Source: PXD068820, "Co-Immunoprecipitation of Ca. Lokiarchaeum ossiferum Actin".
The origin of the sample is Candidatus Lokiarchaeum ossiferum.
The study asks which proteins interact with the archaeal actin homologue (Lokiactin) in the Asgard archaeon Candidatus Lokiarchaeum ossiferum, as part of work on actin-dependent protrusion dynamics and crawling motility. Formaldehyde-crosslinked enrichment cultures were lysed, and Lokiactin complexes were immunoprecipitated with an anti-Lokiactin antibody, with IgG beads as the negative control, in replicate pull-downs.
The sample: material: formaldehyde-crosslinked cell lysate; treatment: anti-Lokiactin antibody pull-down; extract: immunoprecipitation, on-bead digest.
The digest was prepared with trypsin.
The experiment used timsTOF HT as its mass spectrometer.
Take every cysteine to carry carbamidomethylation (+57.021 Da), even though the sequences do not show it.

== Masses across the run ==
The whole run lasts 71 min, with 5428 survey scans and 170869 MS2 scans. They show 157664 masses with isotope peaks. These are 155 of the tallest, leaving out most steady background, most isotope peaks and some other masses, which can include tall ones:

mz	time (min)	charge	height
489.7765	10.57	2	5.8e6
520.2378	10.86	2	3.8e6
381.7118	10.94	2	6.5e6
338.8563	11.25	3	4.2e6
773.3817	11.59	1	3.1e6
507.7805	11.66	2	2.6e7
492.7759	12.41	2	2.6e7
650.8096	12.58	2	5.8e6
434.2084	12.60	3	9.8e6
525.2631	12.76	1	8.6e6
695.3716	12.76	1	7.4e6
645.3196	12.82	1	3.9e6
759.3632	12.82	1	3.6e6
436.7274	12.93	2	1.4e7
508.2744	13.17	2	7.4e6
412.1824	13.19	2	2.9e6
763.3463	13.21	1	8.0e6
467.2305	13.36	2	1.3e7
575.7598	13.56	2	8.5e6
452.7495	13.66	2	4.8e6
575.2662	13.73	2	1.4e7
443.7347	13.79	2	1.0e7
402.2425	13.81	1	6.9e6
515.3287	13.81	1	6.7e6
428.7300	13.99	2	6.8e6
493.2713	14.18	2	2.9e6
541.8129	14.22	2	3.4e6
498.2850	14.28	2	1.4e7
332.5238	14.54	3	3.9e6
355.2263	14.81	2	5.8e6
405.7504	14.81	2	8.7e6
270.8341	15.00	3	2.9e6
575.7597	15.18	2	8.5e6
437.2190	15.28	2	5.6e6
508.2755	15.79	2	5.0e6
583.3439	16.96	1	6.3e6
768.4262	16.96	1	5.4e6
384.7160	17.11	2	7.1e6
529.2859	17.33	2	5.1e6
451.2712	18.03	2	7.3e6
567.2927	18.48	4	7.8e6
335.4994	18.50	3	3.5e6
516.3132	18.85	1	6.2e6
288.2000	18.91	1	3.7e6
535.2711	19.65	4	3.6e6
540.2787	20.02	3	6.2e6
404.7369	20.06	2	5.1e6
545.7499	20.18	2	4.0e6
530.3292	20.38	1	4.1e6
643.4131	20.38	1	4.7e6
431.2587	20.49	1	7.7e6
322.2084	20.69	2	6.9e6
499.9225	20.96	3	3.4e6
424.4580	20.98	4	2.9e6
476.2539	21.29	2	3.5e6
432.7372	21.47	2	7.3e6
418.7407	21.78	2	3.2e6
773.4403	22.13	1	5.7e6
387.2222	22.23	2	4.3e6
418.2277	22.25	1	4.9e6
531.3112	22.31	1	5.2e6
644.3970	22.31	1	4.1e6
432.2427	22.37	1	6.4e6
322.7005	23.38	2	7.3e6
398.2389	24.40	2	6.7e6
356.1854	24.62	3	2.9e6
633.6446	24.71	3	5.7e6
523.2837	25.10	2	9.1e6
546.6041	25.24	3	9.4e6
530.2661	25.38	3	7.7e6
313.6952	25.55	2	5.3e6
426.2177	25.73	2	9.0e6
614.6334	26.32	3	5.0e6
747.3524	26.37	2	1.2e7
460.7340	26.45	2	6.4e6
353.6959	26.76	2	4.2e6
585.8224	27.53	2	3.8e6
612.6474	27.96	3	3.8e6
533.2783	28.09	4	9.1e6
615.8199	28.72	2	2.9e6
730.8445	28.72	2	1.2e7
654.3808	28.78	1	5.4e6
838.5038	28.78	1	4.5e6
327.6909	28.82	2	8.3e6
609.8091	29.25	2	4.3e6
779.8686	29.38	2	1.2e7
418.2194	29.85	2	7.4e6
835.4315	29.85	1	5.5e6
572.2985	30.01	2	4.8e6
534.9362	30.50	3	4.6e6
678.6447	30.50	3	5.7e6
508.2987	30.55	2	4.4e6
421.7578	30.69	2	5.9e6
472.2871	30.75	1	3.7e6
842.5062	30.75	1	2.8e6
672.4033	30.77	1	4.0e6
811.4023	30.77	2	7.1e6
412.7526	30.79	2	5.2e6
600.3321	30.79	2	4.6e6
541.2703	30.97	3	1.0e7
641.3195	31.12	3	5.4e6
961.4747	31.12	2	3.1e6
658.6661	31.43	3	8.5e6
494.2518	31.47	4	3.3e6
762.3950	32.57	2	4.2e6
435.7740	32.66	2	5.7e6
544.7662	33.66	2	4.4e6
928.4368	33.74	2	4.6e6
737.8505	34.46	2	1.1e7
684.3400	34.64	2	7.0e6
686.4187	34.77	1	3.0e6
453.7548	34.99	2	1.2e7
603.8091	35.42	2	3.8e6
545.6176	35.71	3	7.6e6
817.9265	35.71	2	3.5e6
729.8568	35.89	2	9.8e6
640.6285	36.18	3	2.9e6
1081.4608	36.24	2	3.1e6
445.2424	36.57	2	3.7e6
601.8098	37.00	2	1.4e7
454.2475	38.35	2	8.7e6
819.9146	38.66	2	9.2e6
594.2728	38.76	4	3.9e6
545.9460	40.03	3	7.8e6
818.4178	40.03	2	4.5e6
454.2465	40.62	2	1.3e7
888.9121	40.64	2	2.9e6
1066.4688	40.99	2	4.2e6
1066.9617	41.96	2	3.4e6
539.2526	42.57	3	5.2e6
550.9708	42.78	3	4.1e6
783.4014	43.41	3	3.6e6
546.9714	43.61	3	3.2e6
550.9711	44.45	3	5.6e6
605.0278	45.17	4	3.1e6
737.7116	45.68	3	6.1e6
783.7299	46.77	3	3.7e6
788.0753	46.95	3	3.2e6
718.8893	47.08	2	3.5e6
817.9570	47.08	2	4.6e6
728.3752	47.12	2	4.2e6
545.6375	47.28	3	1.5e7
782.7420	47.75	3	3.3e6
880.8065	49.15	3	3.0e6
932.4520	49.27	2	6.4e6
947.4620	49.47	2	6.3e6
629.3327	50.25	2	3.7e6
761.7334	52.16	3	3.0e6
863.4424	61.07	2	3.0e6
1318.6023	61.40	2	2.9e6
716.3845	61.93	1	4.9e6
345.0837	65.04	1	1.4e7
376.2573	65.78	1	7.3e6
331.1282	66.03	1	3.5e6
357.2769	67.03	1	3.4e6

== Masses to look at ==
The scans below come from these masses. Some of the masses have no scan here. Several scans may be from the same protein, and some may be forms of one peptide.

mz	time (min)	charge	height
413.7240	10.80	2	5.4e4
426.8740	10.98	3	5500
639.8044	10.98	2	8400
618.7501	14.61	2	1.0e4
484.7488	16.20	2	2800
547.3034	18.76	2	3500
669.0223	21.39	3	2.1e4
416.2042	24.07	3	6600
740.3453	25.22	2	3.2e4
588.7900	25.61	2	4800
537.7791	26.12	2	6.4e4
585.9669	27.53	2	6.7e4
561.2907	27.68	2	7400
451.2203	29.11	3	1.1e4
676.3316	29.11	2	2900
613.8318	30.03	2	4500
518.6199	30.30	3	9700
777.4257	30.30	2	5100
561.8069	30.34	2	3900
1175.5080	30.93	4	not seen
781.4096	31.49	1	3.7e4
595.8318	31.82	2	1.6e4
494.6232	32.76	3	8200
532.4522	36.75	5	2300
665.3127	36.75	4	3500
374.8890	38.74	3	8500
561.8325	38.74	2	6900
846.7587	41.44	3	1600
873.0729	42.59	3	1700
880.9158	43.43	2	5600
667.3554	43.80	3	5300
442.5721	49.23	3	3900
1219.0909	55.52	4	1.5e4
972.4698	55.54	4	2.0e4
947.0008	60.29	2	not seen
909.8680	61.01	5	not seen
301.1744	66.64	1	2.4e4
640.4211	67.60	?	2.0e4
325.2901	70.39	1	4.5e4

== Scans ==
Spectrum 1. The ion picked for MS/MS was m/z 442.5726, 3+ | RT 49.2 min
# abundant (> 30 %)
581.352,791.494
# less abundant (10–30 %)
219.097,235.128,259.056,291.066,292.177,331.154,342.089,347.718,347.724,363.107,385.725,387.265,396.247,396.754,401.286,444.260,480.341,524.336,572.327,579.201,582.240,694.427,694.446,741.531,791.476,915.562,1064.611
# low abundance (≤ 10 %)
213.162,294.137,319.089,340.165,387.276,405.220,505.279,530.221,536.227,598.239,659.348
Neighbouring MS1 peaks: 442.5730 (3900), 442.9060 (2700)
Interpreted peaks: 387.276 -> y3 +VLR, 524.336 -> y4 +H, 581.352 -> y5 +G, 694.427 -> y6 +L, 347.724 -> y6++, 791.494 -> y7 +P, 396.247 -> y7++, 1064.611 -> y9 +CL
First choice: NFCLPLGHVLR, probability 99%
From: Small ribosomal subunit protein eS4 (rps4e, A0ABY6HV52)

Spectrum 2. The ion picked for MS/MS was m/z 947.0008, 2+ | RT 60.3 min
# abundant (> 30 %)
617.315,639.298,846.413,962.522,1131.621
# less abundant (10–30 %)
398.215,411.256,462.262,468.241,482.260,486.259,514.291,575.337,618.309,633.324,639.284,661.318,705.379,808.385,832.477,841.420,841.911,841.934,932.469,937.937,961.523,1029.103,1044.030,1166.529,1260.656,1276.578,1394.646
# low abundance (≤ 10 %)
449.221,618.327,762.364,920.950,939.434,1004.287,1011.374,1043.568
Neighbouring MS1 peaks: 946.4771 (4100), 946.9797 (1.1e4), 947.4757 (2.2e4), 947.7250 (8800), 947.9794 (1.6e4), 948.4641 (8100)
Interpreted peaks: 462.262 -> y4, 575.337 -> y5 +L, 832.477 -> y8 +GSI, 961.523 -> y9 +E, 1131.621 -> y11 +GI, 1260.656 -> y12 +E, 486.259 -> b5, 633.324 -> b6 +F, 762.364 -> b7 +E, 932.469 -> b9 +GI, 468.241 -> b5-H2O, 962.522 -> y9 isotope
First choice: IVSGEFEGIEGSILSLDK, probability 90%
From: 50S ribosomal protein L24 (NEF87_003557, A0ABY6HY79)

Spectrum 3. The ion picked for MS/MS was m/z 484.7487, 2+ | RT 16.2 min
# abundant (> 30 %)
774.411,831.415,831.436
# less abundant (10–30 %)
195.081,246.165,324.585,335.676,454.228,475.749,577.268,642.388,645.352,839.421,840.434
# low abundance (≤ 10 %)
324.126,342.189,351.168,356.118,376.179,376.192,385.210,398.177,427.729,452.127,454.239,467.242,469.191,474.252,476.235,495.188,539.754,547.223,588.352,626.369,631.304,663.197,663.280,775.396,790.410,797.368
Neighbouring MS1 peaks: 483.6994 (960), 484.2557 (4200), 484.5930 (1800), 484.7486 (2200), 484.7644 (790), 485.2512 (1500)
Interpreted peaks: 588.352 -> y5, 774.411 -> y7 +EG, 831.436 -> y8 +G, 324.126 -> b3 +HGE, 495.188 -> b5 +GN, 663.280 -> b7-H2O, 475.749 -> parent-H2O++, 476.235 -> parent-NH3++
First choice: HGEGNVSLR, probability 95%
From: L-fuculose phosphate aldolase (NEF87_003185, A0ABY6HTQ4)

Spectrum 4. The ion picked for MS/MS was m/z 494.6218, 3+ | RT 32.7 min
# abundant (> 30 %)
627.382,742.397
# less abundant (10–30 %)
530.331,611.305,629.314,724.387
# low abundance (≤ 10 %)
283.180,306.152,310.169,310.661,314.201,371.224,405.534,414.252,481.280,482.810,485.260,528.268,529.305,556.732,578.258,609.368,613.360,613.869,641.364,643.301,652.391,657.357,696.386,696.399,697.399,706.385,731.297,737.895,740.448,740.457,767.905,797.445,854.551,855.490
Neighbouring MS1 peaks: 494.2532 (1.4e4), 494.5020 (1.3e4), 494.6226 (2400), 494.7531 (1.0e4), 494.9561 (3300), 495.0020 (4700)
Interpreted peaks: 530.331 -> y5, 627.382 -> y6 +P, 740.457 -> y7 +L, 371.224 -> b3 +EKL, 629.314 -> b5 +EE, 742.397 -> b6 +I, 855.490 -> b7 +L, 609.368 -> y6-H2O, 611.305 -> b5-H2O, 306.152 -> b5-H2O++, 724.387 -> b6-H2O, 485.260 -> internal LEEI
First choice: EKLEEILPTGPKK, probability 90%
From: 50S ribosomal protein L24 (NEF87_003557, A0ABY6HY79)

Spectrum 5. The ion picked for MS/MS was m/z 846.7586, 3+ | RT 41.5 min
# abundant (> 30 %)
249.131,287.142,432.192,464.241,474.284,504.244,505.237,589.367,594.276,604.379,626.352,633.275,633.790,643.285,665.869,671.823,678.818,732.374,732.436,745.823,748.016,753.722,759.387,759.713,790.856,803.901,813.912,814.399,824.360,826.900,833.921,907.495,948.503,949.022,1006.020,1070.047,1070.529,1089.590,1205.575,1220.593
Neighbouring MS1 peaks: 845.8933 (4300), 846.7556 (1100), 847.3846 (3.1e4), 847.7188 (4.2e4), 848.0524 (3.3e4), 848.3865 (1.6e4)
Interpreted peaks: 604.379 -> y5, 732.436 -> y6 +Q, 1089.590 -> y9 +EDL, 948.503 -> y17++, 1070.047 -> y19++ +EN, 759.387 -> y20+++ +H, 643.285 -> b5, 504.244 -> b9++, 633.275 -> b11++ +EE
First choice: VYHENGVHAEELAEDLQTSIRK, probability 90%
From: Uncharacterized protein (NEF87_000840, A0ABY6HME3)

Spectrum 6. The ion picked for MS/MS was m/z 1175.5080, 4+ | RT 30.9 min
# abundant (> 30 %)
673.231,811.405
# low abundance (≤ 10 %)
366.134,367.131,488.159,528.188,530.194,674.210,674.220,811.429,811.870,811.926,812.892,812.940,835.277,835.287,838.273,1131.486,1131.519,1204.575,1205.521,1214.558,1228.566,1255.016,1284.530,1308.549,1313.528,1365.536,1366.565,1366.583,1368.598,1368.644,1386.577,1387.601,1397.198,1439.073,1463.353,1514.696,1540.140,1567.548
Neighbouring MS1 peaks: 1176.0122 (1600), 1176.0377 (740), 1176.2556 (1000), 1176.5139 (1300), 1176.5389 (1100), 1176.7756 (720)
Interpreted peaks: -
First choice: unassigned

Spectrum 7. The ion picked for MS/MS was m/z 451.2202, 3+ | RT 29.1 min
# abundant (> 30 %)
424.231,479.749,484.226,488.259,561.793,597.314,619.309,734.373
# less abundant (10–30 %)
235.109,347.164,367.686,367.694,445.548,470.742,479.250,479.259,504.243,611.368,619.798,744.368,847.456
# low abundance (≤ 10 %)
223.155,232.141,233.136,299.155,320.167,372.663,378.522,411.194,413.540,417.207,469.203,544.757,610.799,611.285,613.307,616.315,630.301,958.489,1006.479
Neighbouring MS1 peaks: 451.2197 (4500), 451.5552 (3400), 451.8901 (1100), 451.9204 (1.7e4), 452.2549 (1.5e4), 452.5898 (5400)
Interpreted peaks: 232.141 -> y2 +GR, 347.164 -> y3 +D, 484.226 -> y4 +H, 597.314 -> y5 +L, 299.155 -> y5++, 734.373 -> y6 +H, 367.686 -> y6++, 847.456 -> y7 +L, 424.231 -> y7++, 488.259 -> y8++ +Q, 561.793 -> y9++ +F, 619.309 -> y10++ +D, 958.489 -> y8-NH3, 479.259 -> y8-H2O++, 479.749 -> y8-NH3++, 610.799 -> y10-NH3++, 445.548 -> parent-NH3+++, 504.243 -> internal DFQL
First choice: GGDFQLHLHDGR, probability 99%
From: Small ribosomal subunit protein eS4 (rps4e, A0ABY6HV52)

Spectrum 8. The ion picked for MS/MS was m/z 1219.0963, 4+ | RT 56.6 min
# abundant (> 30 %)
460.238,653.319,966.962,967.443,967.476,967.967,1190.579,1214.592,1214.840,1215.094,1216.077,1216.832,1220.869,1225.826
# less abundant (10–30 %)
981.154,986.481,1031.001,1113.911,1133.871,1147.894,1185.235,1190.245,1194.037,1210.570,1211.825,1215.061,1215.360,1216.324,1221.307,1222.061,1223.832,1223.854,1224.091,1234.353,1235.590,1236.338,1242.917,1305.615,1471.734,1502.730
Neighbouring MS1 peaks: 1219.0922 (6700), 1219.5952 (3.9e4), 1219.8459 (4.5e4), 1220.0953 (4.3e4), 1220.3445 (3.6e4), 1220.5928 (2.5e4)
Interpreted peaks: -
First choice: unknown

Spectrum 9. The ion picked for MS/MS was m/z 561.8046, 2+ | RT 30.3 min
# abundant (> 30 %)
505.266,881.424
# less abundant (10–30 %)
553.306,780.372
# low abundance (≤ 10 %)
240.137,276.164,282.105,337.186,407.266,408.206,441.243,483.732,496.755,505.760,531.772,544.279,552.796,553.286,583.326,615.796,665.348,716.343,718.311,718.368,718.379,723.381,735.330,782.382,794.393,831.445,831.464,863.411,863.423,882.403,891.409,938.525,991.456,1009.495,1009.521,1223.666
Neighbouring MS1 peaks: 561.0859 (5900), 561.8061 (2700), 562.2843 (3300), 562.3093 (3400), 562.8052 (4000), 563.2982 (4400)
Interpreted peaks: 407.266 -> y3 +LFK, 665.348 -> y5 +EE, 780.372 -> y6 +D, 881.424 -> y7 +T, 1009.521 -> y8 +K, 505.266 -> y8++, 716.343 -> b6, 863.411 -> y7-H2O, 496.755 -> y8-NH3++, 552.796 -> parent-H2O++, 553.286 -> parent-NH3++
First choice: IKTDEELFK, probability 99%
From: IFT52 GIFT domain-containing protein (NEF87_003477, A0ABY6HUI4)

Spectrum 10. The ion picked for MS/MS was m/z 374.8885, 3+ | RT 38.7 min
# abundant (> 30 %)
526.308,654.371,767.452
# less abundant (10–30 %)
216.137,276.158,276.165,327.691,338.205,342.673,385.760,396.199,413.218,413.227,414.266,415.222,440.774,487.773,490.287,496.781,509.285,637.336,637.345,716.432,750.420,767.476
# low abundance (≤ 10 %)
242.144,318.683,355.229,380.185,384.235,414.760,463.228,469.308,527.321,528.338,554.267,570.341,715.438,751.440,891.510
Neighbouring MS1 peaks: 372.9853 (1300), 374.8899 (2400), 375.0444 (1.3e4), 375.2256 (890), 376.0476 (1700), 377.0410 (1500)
Interpreted peaks: 276.165 -> y2 +TR, 413.227 -> y3 +H, 526.308 -> y4 +I, 654.371 -> y5 +Q, 327.691 -> y5++, 767.452 -> y6 +L, 384.235 -> y6++, 440.774 -> y7++ +I, 469.308 -> b4, 396.199 -> y3-NH3, 509.285 -> y4-NH3, 637.345 -> y5-NH3, 318.683 -> y5-H2O++, 750.420 -> y6-NH3, 496.781 -> y8-NH3++, 338.205 -> b3-H2O
First choice: LEILQIHTR, probability 90%
From: VCP-like ATPase (NEF87_004010, A0ABY6HW16)

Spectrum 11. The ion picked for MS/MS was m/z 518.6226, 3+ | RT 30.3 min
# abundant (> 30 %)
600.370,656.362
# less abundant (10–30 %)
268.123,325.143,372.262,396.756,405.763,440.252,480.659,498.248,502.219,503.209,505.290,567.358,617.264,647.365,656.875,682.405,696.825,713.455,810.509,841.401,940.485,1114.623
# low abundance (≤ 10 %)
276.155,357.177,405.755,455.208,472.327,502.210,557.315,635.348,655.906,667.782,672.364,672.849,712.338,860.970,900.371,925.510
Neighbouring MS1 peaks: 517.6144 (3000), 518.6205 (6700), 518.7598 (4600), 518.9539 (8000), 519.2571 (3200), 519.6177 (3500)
Interpreted peaks: 372.262 -> y3 +KPK, 600.370 -> y5 +EV, 713.455 -> y6 +I, 810.509 -> y7 +P, 405.755 -> y7++, 557.315 -> y10++ +STD, 656.362 -> y12++ +PT, 841.401 -> b8, 396.756 -> y7-H2O++, 505.290 -> y9-NH3++, 647.365 -> y12-H2O++
First choice: IEPTSTDPIEVKPK, probability 90%
From: IFT52 GIFT domain-containing protein (NEF87_003477, A0ABY6HUI4)

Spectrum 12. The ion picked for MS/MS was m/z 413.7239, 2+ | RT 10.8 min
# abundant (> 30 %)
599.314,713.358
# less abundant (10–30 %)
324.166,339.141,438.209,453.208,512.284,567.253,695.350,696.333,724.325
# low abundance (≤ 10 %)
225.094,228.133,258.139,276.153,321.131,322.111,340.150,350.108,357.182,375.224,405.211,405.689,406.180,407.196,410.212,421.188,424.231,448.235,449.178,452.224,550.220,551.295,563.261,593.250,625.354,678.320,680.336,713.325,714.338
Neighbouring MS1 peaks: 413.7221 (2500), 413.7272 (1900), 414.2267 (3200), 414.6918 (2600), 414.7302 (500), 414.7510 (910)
Interpreted peaks: 375.224 -> y3 +LDK, 512.284 -> y4 +H, 599.314 -> y5 +S, 713.358 -> y6 +N, 357.182 -> y6++, 228.133 -> b2 +IN, 452.224 -> b4 +SH, 680.336 -> b6 +LD, 695.350 -> y6-H2O, 696.333 -> y6-NH3, 424.231 -> a4, 405.211 -> parent-NH3++, 321.131 -> internal NSH-H2O, 339.141 -> internal NSH, 453.208 -> internal SHLD
First choice: INSHLDK, probability 98%
From: Uncharacterized protein (NEF87_004486, A0ABY6HXW5)

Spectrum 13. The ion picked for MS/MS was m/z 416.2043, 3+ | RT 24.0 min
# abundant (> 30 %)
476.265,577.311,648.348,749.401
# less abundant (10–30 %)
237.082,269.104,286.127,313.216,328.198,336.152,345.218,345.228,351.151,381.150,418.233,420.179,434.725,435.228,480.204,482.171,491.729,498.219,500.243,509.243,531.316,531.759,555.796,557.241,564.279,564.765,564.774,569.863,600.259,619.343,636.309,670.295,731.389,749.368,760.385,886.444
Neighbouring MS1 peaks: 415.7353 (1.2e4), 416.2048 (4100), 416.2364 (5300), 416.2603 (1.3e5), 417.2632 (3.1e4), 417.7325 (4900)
Interpreted peaks: 345.228 -> y3 +GIR, 476.265 -> y4 +M, 577.311 -> y5 +T, 648.348 -> y6 +A, 749.401 -> y7 +T, 886.444 -> y8 +H, 509.243 -> y9++ +M, 498.219 -> b4, 670.295 -> b6 +TA, 480.204 -> b9++ +TMG, 328.198 -> y3-NH3, 731.389 -> y7-H2O, 434.725 -> y8-H2O++, 500.243 -> y9-H2O++, 564.279 -> y10-H2O++, 564.765 -> y10-NH3++, 269.104 -> internal MH
First choice: TQMHTATMGIR, probability 99%
From: Uncharacterized protein (NEF87_004042, A0ABY6HY19)

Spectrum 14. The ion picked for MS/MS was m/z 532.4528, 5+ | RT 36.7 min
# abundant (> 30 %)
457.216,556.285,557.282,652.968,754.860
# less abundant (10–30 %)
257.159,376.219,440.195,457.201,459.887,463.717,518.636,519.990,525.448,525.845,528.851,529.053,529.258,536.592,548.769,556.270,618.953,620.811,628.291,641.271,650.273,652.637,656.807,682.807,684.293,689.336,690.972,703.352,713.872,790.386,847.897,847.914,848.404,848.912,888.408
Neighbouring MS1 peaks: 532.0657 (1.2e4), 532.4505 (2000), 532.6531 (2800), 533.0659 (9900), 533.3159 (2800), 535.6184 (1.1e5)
Interpreted peaks: 376.219 -> y3 +TQK, 790.386 -> y6 +NHY, 620.811 -> y10++, 689.336 -> y11++ +H, 459.887 -> y11+++, 754.860 -> y12++ +M, 536.592 -> y13+++ +V, 847.914 -> y14++ +S, 618.953 -> y15+++ +C, 652.637 -> y16+++ +T, 457.216 -> b4, 556.285 -> b5 +V, 703.352 -> b6 +F, 257.159 -> y2-H2O, 440.195 -> b4-NH3, 528.851 -> parent-H2O^5, 529.053 -> parent-NH3^5, 529.258 -> parent-NH3^5 isotope
First choice: QRGDVFTCSVMHEALHNHYTQK, probability 99%

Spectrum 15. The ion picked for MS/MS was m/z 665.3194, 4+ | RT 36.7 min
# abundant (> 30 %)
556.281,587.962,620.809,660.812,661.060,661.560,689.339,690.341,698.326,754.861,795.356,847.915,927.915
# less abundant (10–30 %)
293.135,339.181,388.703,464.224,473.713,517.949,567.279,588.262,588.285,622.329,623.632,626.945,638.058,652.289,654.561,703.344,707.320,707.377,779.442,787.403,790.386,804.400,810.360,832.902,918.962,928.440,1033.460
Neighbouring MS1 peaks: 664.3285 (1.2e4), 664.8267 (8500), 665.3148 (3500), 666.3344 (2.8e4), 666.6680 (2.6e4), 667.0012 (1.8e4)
The same neutral mass as scan 14, at another charge and at about the same time. The peaks in common include that scan's b5, b6, y6, y10++, y11++, y12++ and y14++.
Interpreted peaks: 790.386 -> y6, 464.224 -> y7++ +H, 620.809 -> y10++ +EAL, 689.339 -> y11++ +H, 754.861 -> y12++ +M, 847.915 -> y14++ +SV, 927.915 -> y15++ +C, 556.281 -> b5, 703.344 -> b6 +F, 804.400 -> b7 +T, 623.632 -> b16+++, 707.320 -> b18+++ +NH, 795.356 -> b20+++ +YT, 473.713 -> b8-H2O++, 1033.460 -> b9-H2O, 660.812 -> parent-H2O++++, 661.060 -> parent-NH3++++
First choice: QRGDVFTCSVMHEALHNHYTQK, probability 99%

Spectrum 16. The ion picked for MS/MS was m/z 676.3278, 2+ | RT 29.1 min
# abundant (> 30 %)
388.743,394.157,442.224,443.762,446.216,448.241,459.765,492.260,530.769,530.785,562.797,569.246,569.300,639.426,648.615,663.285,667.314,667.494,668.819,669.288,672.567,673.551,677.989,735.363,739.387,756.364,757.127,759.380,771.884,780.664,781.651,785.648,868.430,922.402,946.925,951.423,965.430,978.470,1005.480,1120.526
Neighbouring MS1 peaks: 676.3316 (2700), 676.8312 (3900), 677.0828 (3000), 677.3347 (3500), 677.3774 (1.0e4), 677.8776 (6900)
Interpreted peaks: 868.430 -> b8, 1005.480 -> b9 +H, 1120.526 -> b10 +D, 667.314 -> parent-H2O++
First choice: GGDFQLHLHDGR, probability 90%
From: Small ribosomal subunit protein eS4 (rps4e, A0ABY6HV52)

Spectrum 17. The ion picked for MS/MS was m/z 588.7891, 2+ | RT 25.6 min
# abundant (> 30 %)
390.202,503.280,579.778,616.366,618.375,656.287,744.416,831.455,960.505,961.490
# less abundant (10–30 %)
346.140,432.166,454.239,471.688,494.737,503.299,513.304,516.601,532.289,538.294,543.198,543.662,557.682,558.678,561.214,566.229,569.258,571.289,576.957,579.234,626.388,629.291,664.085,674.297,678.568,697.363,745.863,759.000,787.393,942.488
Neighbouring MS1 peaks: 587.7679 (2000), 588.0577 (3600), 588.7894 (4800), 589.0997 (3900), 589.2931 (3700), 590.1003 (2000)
Interpreted peaks: 390.202 -> y4, 503.280 -> y5 +I, 616.366 -> y6 +I, 744.416 -> y7 +Q, 831.455 -> y8 +S, 960.505 -> y9 +E, 561.214 -> b5, 674.297 -> b6 +I, 942.488 -> y9-H2O, 543.198 -> b5-H2O, 656.287 -> b6-H2O, 579.778 -> parent-H2O++
First choice: SEESQIIADGK, probability 99%
From: Aminopeptidase (NEF87_003113, A0ABY6HTI4)

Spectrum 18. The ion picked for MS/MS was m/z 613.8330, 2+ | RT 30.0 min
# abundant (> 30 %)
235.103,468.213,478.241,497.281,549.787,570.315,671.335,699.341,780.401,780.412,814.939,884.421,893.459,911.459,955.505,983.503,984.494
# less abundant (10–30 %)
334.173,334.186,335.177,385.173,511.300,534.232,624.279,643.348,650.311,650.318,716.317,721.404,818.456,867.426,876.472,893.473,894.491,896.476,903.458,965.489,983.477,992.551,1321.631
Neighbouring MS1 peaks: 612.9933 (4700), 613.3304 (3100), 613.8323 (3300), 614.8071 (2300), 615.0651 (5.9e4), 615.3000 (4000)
Interpreted peaks: 643.348 -> y6, 780.401 -> y7 +H, 893.473 -> y8 +I, 992.551 -> y9 +V, 570.315 -> y10++ +F, 334.173 -> b3 +SFV, 699.341 -> b6 +IHD, 884.421 -> b8 +QG, 983.503 -> b9 +V, 876.472 -> y8-NH3, 965.489 -> b9-H2O
First choice: SFVIHDQGVPK, probability 99%
From: Uncharacterized protein (NEF87_000840, A0ABY6HME3)

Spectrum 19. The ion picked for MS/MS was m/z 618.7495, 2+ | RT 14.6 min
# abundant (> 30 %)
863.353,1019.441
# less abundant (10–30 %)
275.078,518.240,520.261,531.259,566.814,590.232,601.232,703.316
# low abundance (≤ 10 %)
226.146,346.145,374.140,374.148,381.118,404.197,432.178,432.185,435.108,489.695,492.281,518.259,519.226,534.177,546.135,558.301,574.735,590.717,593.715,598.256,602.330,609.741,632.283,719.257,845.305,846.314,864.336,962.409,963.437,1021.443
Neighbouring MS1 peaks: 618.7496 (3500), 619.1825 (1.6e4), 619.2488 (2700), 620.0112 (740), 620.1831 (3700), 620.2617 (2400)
Interpreted peaks: 404.197 -> y3 +CPK, 518.240 -> y4 +N, 632.283 -> y5 +N, 703.316 -> y6 +A, 863.353 -> y7 +C, 432.178 -> y7++, 962.409 -> y8 +V, 1019.441 -> y9 +G, 590.232 -> y10++ +C, 275.078 -> b3 +GCG, 374.148 -> b4 +V, 534.177 -> b5 +C, 719.257 -> b7 +AN, 846.314 -> y7-NH3, 609.741 -> parent-H2O++
First choice: GCGVCANNCPK, probability 99%
From: Ion-translocating oxidoreductase complex subunit B (NEF87_002420, A0ABY6HRK4)

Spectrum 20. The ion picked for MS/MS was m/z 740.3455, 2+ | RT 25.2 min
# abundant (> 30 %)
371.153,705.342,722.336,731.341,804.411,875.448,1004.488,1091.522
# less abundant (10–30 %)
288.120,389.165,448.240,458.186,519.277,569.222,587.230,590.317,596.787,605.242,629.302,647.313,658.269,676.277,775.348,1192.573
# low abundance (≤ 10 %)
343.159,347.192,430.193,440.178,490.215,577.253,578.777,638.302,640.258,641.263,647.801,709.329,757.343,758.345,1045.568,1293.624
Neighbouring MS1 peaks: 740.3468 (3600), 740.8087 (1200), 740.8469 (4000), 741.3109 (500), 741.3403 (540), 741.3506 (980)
Interpreted peaks: 347.192 -> y3 +AEK, 448.240 -> y4 +T, 519.277 -> y5 +A, 590.317 -> y6 +A, 705.342 -> y7 +D, 804.411 -> y8 +V, 875.448 -> y9 +A, 1004.488 -> y10 +E, 1091.522 -> y11 +S, 1192.573 -> y12 +T, 596.787 -> y12++, 1293.624 -> y13 +T, 647.313 -> y13++, 288.120 -> b3 +GET, 389.165 -> b4 +T, 605.242 -> b6 +SE, 676.277 -> b7 +A, 775.348 -> b8 +V, 638.302 -> y13-H2O++, 371.153 -> b4-H2O, 458.186 -> b5-H2O, 587.230 -> b6-H2O, 658.269 -> b7-H2O, 757.343 -> b8-H2O, 731.341 -> parent-H2O++
First choice: GETTSEAVDAATAEK, probability 75%

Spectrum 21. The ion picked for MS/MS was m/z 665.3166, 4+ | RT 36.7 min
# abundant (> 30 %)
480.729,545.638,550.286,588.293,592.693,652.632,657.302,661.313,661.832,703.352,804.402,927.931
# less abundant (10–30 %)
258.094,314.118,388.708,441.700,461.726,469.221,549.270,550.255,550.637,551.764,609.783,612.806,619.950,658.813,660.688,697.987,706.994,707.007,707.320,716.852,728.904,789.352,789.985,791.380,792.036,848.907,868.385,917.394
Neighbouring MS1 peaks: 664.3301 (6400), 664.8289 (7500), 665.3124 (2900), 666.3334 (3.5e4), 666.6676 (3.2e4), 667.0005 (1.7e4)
Same neutral mass and time as scan 15, whose b6, b7, b18+++ and y15++ are here too. So it is probably the same peptide, though this scan can't settle it alone.
Interpreted peaks: -
First choice: unidentified

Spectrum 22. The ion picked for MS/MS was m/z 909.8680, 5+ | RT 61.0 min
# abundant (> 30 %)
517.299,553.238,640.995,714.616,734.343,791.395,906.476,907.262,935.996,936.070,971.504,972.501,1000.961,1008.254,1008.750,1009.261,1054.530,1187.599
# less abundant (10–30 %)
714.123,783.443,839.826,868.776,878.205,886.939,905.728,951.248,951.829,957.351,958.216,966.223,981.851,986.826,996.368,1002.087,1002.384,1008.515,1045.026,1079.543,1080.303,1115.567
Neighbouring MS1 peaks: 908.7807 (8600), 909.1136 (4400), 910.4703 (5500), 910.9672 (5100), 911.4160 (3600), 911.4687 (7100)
Interpreted peaks: -
First choice: unidentified

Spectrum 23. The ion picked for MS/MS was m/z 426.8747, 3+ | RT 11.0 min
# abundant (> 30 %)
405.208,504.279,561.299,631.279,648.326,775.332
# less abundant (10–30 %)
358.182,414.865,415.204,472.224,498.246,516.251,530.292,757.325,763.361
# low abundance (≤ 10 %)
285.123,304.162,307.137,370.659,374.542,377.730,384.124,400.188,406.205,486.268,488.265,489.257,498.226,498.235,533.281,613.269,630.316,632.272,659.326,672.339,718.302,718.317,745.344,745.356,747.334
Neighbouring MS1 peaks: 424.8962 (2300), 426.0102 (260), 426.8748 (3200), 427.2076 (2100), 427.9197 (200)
Interpreted peaks: 304.162 -> y2 +ER, 405.208 -> y3 +T, 504.279 -> y4 +V, 561.299 -> y5 +G, 648.326 -> y6 +S, 763.361 -> y7 +D, 358.182 -> b4, 415.204 -> b5 +G, 516.251 -> b6 +T, 631.279 -> b7 +D, 718.317 -> b8 +S, 775.332 -> b9 +G, 486.268 -> y4-H2O, 630.316 -> y6-H2O, 745.344 -> y7-H2O, 498.246 -> b6-H2O, 613.269 -> b7-H2O, 307.137 -> b7-H2O++, 757.325 -> b9-H2O, 747.334 -> a9
First choice: RGSGGTDSGVTER, probability 99%
From: VCP-like ATPase (NEF87_004010, A0ABY6HW16)

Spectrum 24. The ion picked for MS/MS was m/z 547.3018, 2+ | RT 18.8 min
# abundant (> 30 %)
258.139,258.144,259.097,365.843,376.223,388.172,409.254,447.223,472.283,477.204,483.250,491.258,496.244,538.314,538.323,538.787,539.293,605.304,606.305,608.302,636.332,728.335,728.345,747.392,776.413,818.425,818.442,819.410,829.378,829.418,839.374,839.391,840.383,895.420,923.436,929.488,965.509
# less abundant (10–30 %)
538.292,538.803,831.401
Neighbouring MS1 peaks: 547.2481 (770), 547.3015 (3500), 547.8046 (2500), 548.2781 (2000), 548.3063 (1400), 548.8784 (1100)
Interpreted peaks: 376.223 -> y3 +TQK, 747.392 -> y7, 818.442 -> y8 +A, 965.509 -> y9 +F, 483.250 -> y9++, 491.258 -> b5, 605.304 -> b6 +N, 258.144 -> y2-NH3, 472.283 -> y4-NH3, 929.488 -> b9-H2O, 538.292 -> parent-H2O++, 538.787 -> parent-NH3++
First choice: KFASGNLTQK, probability 99%
From: IFT52 GIFT domain-containing protein (NEF87_003477, A0ABY6HUI4)

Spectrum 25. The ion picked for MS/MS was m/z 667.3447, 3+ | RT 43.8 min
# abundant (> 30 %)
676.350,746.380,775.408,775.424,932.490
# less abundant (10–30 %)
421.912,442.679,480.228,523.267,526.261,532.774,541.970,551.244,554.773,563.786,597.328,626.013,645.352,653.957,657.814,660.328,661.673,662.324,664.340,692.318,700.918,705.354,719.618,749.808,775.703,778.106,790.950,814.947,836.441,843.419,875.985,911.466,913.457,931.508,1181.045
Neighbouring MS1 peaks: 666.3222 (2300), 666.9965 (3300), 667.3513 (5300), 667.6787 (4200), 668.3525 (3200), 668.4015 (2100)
Interpreted peaks: 676.350 -> y5, 775.408 -> y6 +V, 931.508 -> y8 +GV, 911.466 -> b8, 563.786 -> b11++ +SAG, 913.457 -> b17++, 526.261 -> b10-H2O++, 554.773 -> b11-H2O++, 661.673 -> parent-NH3+++
First choice: LRVEDSPNSAGVVCDIIR, probability 90%
From: Myo-inositol-1-phosphate synthase GAPDH-like domain-containing protein (NEF87_002820, A0ABY6HSZ8)

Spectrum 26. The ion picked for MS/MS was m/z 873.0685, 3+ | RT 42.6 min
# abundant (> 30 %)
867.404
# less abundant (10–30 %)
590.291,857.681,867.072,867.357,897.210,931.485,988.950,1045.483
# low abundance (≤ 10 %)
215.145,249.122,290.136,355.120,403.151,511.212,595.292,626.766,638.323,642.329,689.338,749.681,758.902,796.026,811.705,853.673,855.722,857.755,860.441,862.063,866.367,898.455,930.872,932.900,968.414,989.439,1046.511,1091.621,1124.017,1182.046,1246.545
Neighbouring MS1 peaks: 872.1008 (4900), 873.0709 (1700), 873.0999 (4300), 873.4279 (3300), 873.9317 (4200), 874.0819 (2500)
Interpreted peaks: 988.950 -> y17++, 1045.483 -> y18++ +I, 590.291 -> b12++, 355.120 -> b4-NH3, 511.212 -> b6-NH3, 638.323 -> b13-NH3++, 867.072 -> parent-H2O+++, 867.404 -> parent-NH3+++
First choice: QGADGVIIGACHLGDCHYVEGNFK, probability 60%
From: F420-non-reducing hydrogenase vhc iron-sulfur subunit D (NEF87_002029, A0ABY6HQH3), if the peptide is right

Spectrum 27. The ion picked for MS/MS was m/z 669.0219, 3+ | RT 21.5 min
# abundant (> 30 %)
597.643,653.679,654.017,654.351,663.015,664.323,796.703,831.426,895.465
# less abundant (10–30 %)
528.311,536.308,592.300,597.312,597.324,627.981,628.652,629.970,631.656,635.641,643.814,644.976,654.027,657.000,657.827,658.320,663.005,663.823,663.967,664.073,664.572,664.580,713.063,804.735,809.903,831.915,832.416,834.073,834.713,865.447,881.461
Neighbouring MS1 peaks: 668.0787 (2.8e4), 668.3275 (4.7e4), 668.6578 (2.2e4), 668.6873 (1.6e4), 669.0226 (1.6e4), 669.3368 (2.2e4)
Interpreted peaks: -
First choice: no confident match

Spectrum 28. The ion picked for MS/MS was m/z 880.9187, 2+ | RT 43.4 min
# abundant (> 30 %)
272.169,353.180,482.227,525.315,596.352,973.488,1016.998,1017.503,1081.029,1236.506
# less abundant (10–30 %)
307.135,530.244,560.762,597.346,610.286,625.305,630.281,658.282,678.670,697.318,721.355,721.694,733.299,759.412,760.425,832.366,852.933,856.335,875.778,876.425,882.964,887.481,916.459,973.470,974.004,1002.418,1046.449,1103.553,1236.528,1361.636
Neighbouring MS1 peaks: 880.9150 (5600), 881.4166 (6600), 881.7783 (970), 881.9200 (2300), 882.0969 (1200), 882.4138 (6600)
Interpreted peaks: 272.169 -> y2 +PR, 525.315 -> y5 +PGV, 596.352 -> y6 +A, 759.412 -> y7 +Y, 887.481 -> y8 +Q, 1103.553 -> y10 +SE, 1361.636 -> y12 +EE, 658.282 -> b5, 1002.418 -> b8 +SEQ, 1236.528 -> b10 +YA, 856.335 -> b7-H2O
First choice: NWVEESEQYAPGVPR, probability 99%
From: GTP-binding protein (NEF87_004027, A0ABY6HY04)

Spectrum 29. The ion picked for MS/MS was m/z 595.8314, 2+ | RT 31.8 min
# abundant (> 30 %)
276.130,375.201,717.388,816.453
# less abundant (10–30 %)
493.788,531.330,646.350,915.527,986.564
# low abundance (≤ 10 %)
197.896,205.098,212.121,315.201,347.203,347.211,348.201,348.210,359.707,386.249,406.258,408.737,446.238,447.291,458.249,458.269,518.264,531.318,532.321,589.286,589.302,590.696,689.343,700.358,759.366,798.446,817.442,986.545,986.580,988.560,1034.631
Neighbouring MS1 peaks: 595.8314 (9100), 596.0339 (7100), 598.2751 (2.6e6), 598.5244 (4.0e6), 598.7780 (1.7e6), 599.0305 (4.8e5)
Interpreted peaks: 531.330 -> y4, 646.350 -> y5 +D, 717.388 -> y6 +A, 816.453 -> y7 +V, 408.737 -> y7++, 915.527 -> y8 +V, 458.269 -> y8++, 986.564 -> y9 +A, 493.788 -> y9++, 205.098 -> b2 +GF, 276.130 -> b3 +A, 375.201 -> b4 +V, 700.358 -> y6-NH3, 798.446 -> y7-H2O, 347.211 -> a4
First choice: GFAVVADQ[Deamidated]VRK, probability 95%
From: Methyl-accepting chemotaxis protein (NEF87_004953, A0ABY6HYQ1)

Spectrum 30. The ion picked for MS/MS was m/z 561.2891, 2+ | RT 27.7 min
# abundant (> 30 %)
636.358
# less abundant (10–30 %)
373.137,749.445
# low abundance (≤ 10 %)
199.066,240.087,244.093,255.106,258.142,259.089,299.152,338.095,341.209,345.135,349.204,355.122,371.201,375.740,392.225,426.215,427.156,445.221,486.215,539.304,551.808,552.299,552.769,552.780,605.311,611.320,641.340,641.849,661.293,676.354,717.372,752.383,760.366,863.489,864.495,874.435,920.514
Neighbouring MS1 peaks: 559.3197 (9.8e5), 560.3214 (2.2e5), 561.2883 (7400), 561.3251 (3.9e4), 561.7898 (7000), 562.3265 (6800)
Interpreted peaks: 426.215 -> y3 +HNR, 539.304 -> y4 +L, 636.358 -> y5 +P, 749.445 -> y6 +I, 863.489 -> y7 +N, 259.089 -> b2 +[Acetyl]-SE, 373.137 -> b3 +N, 486.215 -> b4 +I, 355.122 -> b3-H2O, 345.135 -> a3, 552.780 -> parent-NH3++, 244.093 -> internal EN, 864.495 -> y7 isotope
First choice: [Acetyl]-SENIPLHNR, probability 99%
From: EXPERA domain-containing protein (NEF87_000535, A0ABY6HL72)

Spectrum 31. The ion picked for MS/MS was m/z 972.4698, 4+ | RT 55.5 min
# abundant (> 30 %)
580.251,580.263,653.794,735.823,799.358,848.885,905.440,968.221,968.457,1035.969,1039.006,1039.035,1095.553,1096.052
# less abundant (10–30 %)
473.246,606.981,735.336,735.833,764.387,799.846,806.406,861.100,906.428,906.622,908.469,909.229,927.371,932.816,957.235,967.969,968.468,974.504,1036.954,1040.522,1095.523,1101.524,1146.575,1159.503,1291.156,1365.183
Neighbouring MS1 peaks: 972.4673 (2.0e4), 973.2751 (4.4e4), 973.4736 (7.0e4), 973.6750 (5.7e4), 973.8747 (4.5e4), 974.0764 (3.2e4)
Interpreted peaks: -
First choice: unknown

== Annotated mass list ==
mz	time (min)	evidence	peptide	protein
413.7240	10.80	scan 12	INSHLDK	Uncharacterized protein (A0ABY6HXW5)
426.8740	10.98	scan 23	RGSGGTDSGVTER	VCP-like ATPase (A0ABY6HW16)
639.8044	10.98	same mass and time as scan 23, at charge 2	RGSGGTDSGVTER	VCP-like ATPase (A0ABY6HW16)
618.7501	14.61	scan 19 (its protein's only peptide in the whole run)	GCGVCANNCPK	Ion-translocating oxidoreductase complex subunit B (A0ABY6HRK4) (rests on one peptide)
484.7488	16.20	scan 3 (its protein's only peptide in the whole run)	HGEGNVSLR	L-fuculose phosphate aldolase (A0ABY6HTQ4) (rests on one peptide)
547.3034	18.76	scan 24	KFASGNLTQK	IFT52 GIFT domain-containing protein (A0ABY6HUI4)
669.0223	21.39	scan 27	unknown	-
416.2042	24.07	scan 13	TQMHTATMGIR	Uncharacterized protein (A0ABY6HY19)
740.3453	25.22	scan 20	GETTSEAVDAATAEK (uncertain)	-
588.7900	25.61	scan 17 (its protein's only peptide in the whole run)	SEESQIIADGK	Aminopeptidase (A0ABY6HTI4) (rests on one peptide)
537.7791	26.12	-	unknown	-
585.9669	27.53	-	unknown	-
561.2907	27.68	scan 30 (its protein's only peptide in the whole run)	[Acetyl]-SENIPLHNR	EXPERA domain-containing protein (A0ABY6HL72) (rests on one peptide)
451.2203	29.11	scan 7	GGDFQLHLHDGR	rps4e
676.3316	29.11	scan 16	GGDFQLHLHDGR	rps4e
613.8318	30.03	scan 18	SFVIHDQGVPK	Uncharacterized protein (A0ABY6HME3)
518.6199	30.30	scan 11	IEPTSTDPIEVKPK	IFT52 GIFT domain-containing protein (A0ABY6HUI4)
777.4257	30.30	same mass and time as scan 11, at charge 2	IEPTSTDPIEVKPK	IFT52 GIFT domain-containing protein (A0ABY6HUI4)
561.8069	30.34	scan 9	IKTDEELFK	IFT52 GIFT domain-containing protein (A0ABY6HUI4)
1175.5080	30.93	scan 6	unknown	-
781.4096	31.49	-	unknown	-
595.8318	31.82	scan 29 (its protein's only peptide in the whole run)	GFAVVADQ[Deamidated]VRK	Methyl-accepting chemotaxis protein (A0ABY6HYQ1) (rests on one peptide)
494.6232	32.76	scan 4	EKLEEILPTGPKK	50S ribosomal protein L24 (A0ABY6HY79)
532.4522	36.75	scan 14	QRGDVFTCSVMHEALHNHYTQK	-
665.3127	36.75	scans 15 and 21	QRGDVFTCSVMHEALHNHYTQK	-
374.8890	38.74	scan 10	LEILQIHTR	VCP-like ATPase (A0ABY6HW16)
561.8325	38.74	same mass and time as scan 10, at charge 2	LEILQIHTR	VCP-like ATPase (A0ABY6HW16)
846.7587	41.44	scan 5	VYHENGVHAEELAEDLQTSIRK	Uncharacterized protein (A0ABY6HME3)
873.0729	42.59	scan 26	QGADGVIIGACHLGDCHYVEGNFK (uncertain)	F420-non-reducing hydrogenase vhc iron-sulfur subunit D (A0ABY6HQH3), if the peptide is right
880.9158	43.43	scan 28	NWVEESEQYAPGVPR	GTP-binding protein (A0ABY6HY04)
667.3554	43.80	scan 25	LRVEDSPNSAGVVCDIIR	Myo-inositol-1-phosphate synthase GAPDH-like domain-containing protein (A0ABY6HSZ8)
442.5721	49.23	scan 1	NFCLPLGHVLR	rps4e
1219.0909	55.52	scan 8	unknown	-
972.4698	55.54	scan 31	unknown	-
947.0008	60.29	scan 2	IVSGEFEGIEGSILSLDK	50S ribosomal protein L24 (A0ABY6HY79)
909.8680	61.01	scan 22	unknown	-
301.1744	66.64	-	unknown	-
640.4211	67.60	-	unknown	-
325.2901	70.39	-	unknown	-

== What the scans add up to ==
- Scans 1, 7 and 16: 2 peptides of Small ribosomal subunit protein eS4 (rps4e, A0ABY6HV52). These scans cover residues 43-53 and 138-149 of its 248 residues.
- Scans 2 and 4: 2 peptides of 50S ribosomal protein L24 (NEF87_003557, A0ABY6HY79). These scans cover residues 54-71 and 127-139 of its 144 residues.
- Scans 5 and 18: 2 peptides of Uncharacterized protein (NEF87_000840, A0ABY6HME3). These scans cover residues 255-265 and 285-306 of its 462 residues.
- Scans 9, 11 and 24: 3 peptides of IFT52 GIFT domain-containing protein (NEF87_003477, A0ABY6HUI4). These scans cover residues 273-281, 408-421 and 459-468 of its 497 residues.
- Scans 10 and 23: 2 peptides of VCP-like ATPase (NEF87_004010, A0ABY6HW16). These scans cover residues 368-376 and 576-588 of its 746 residues.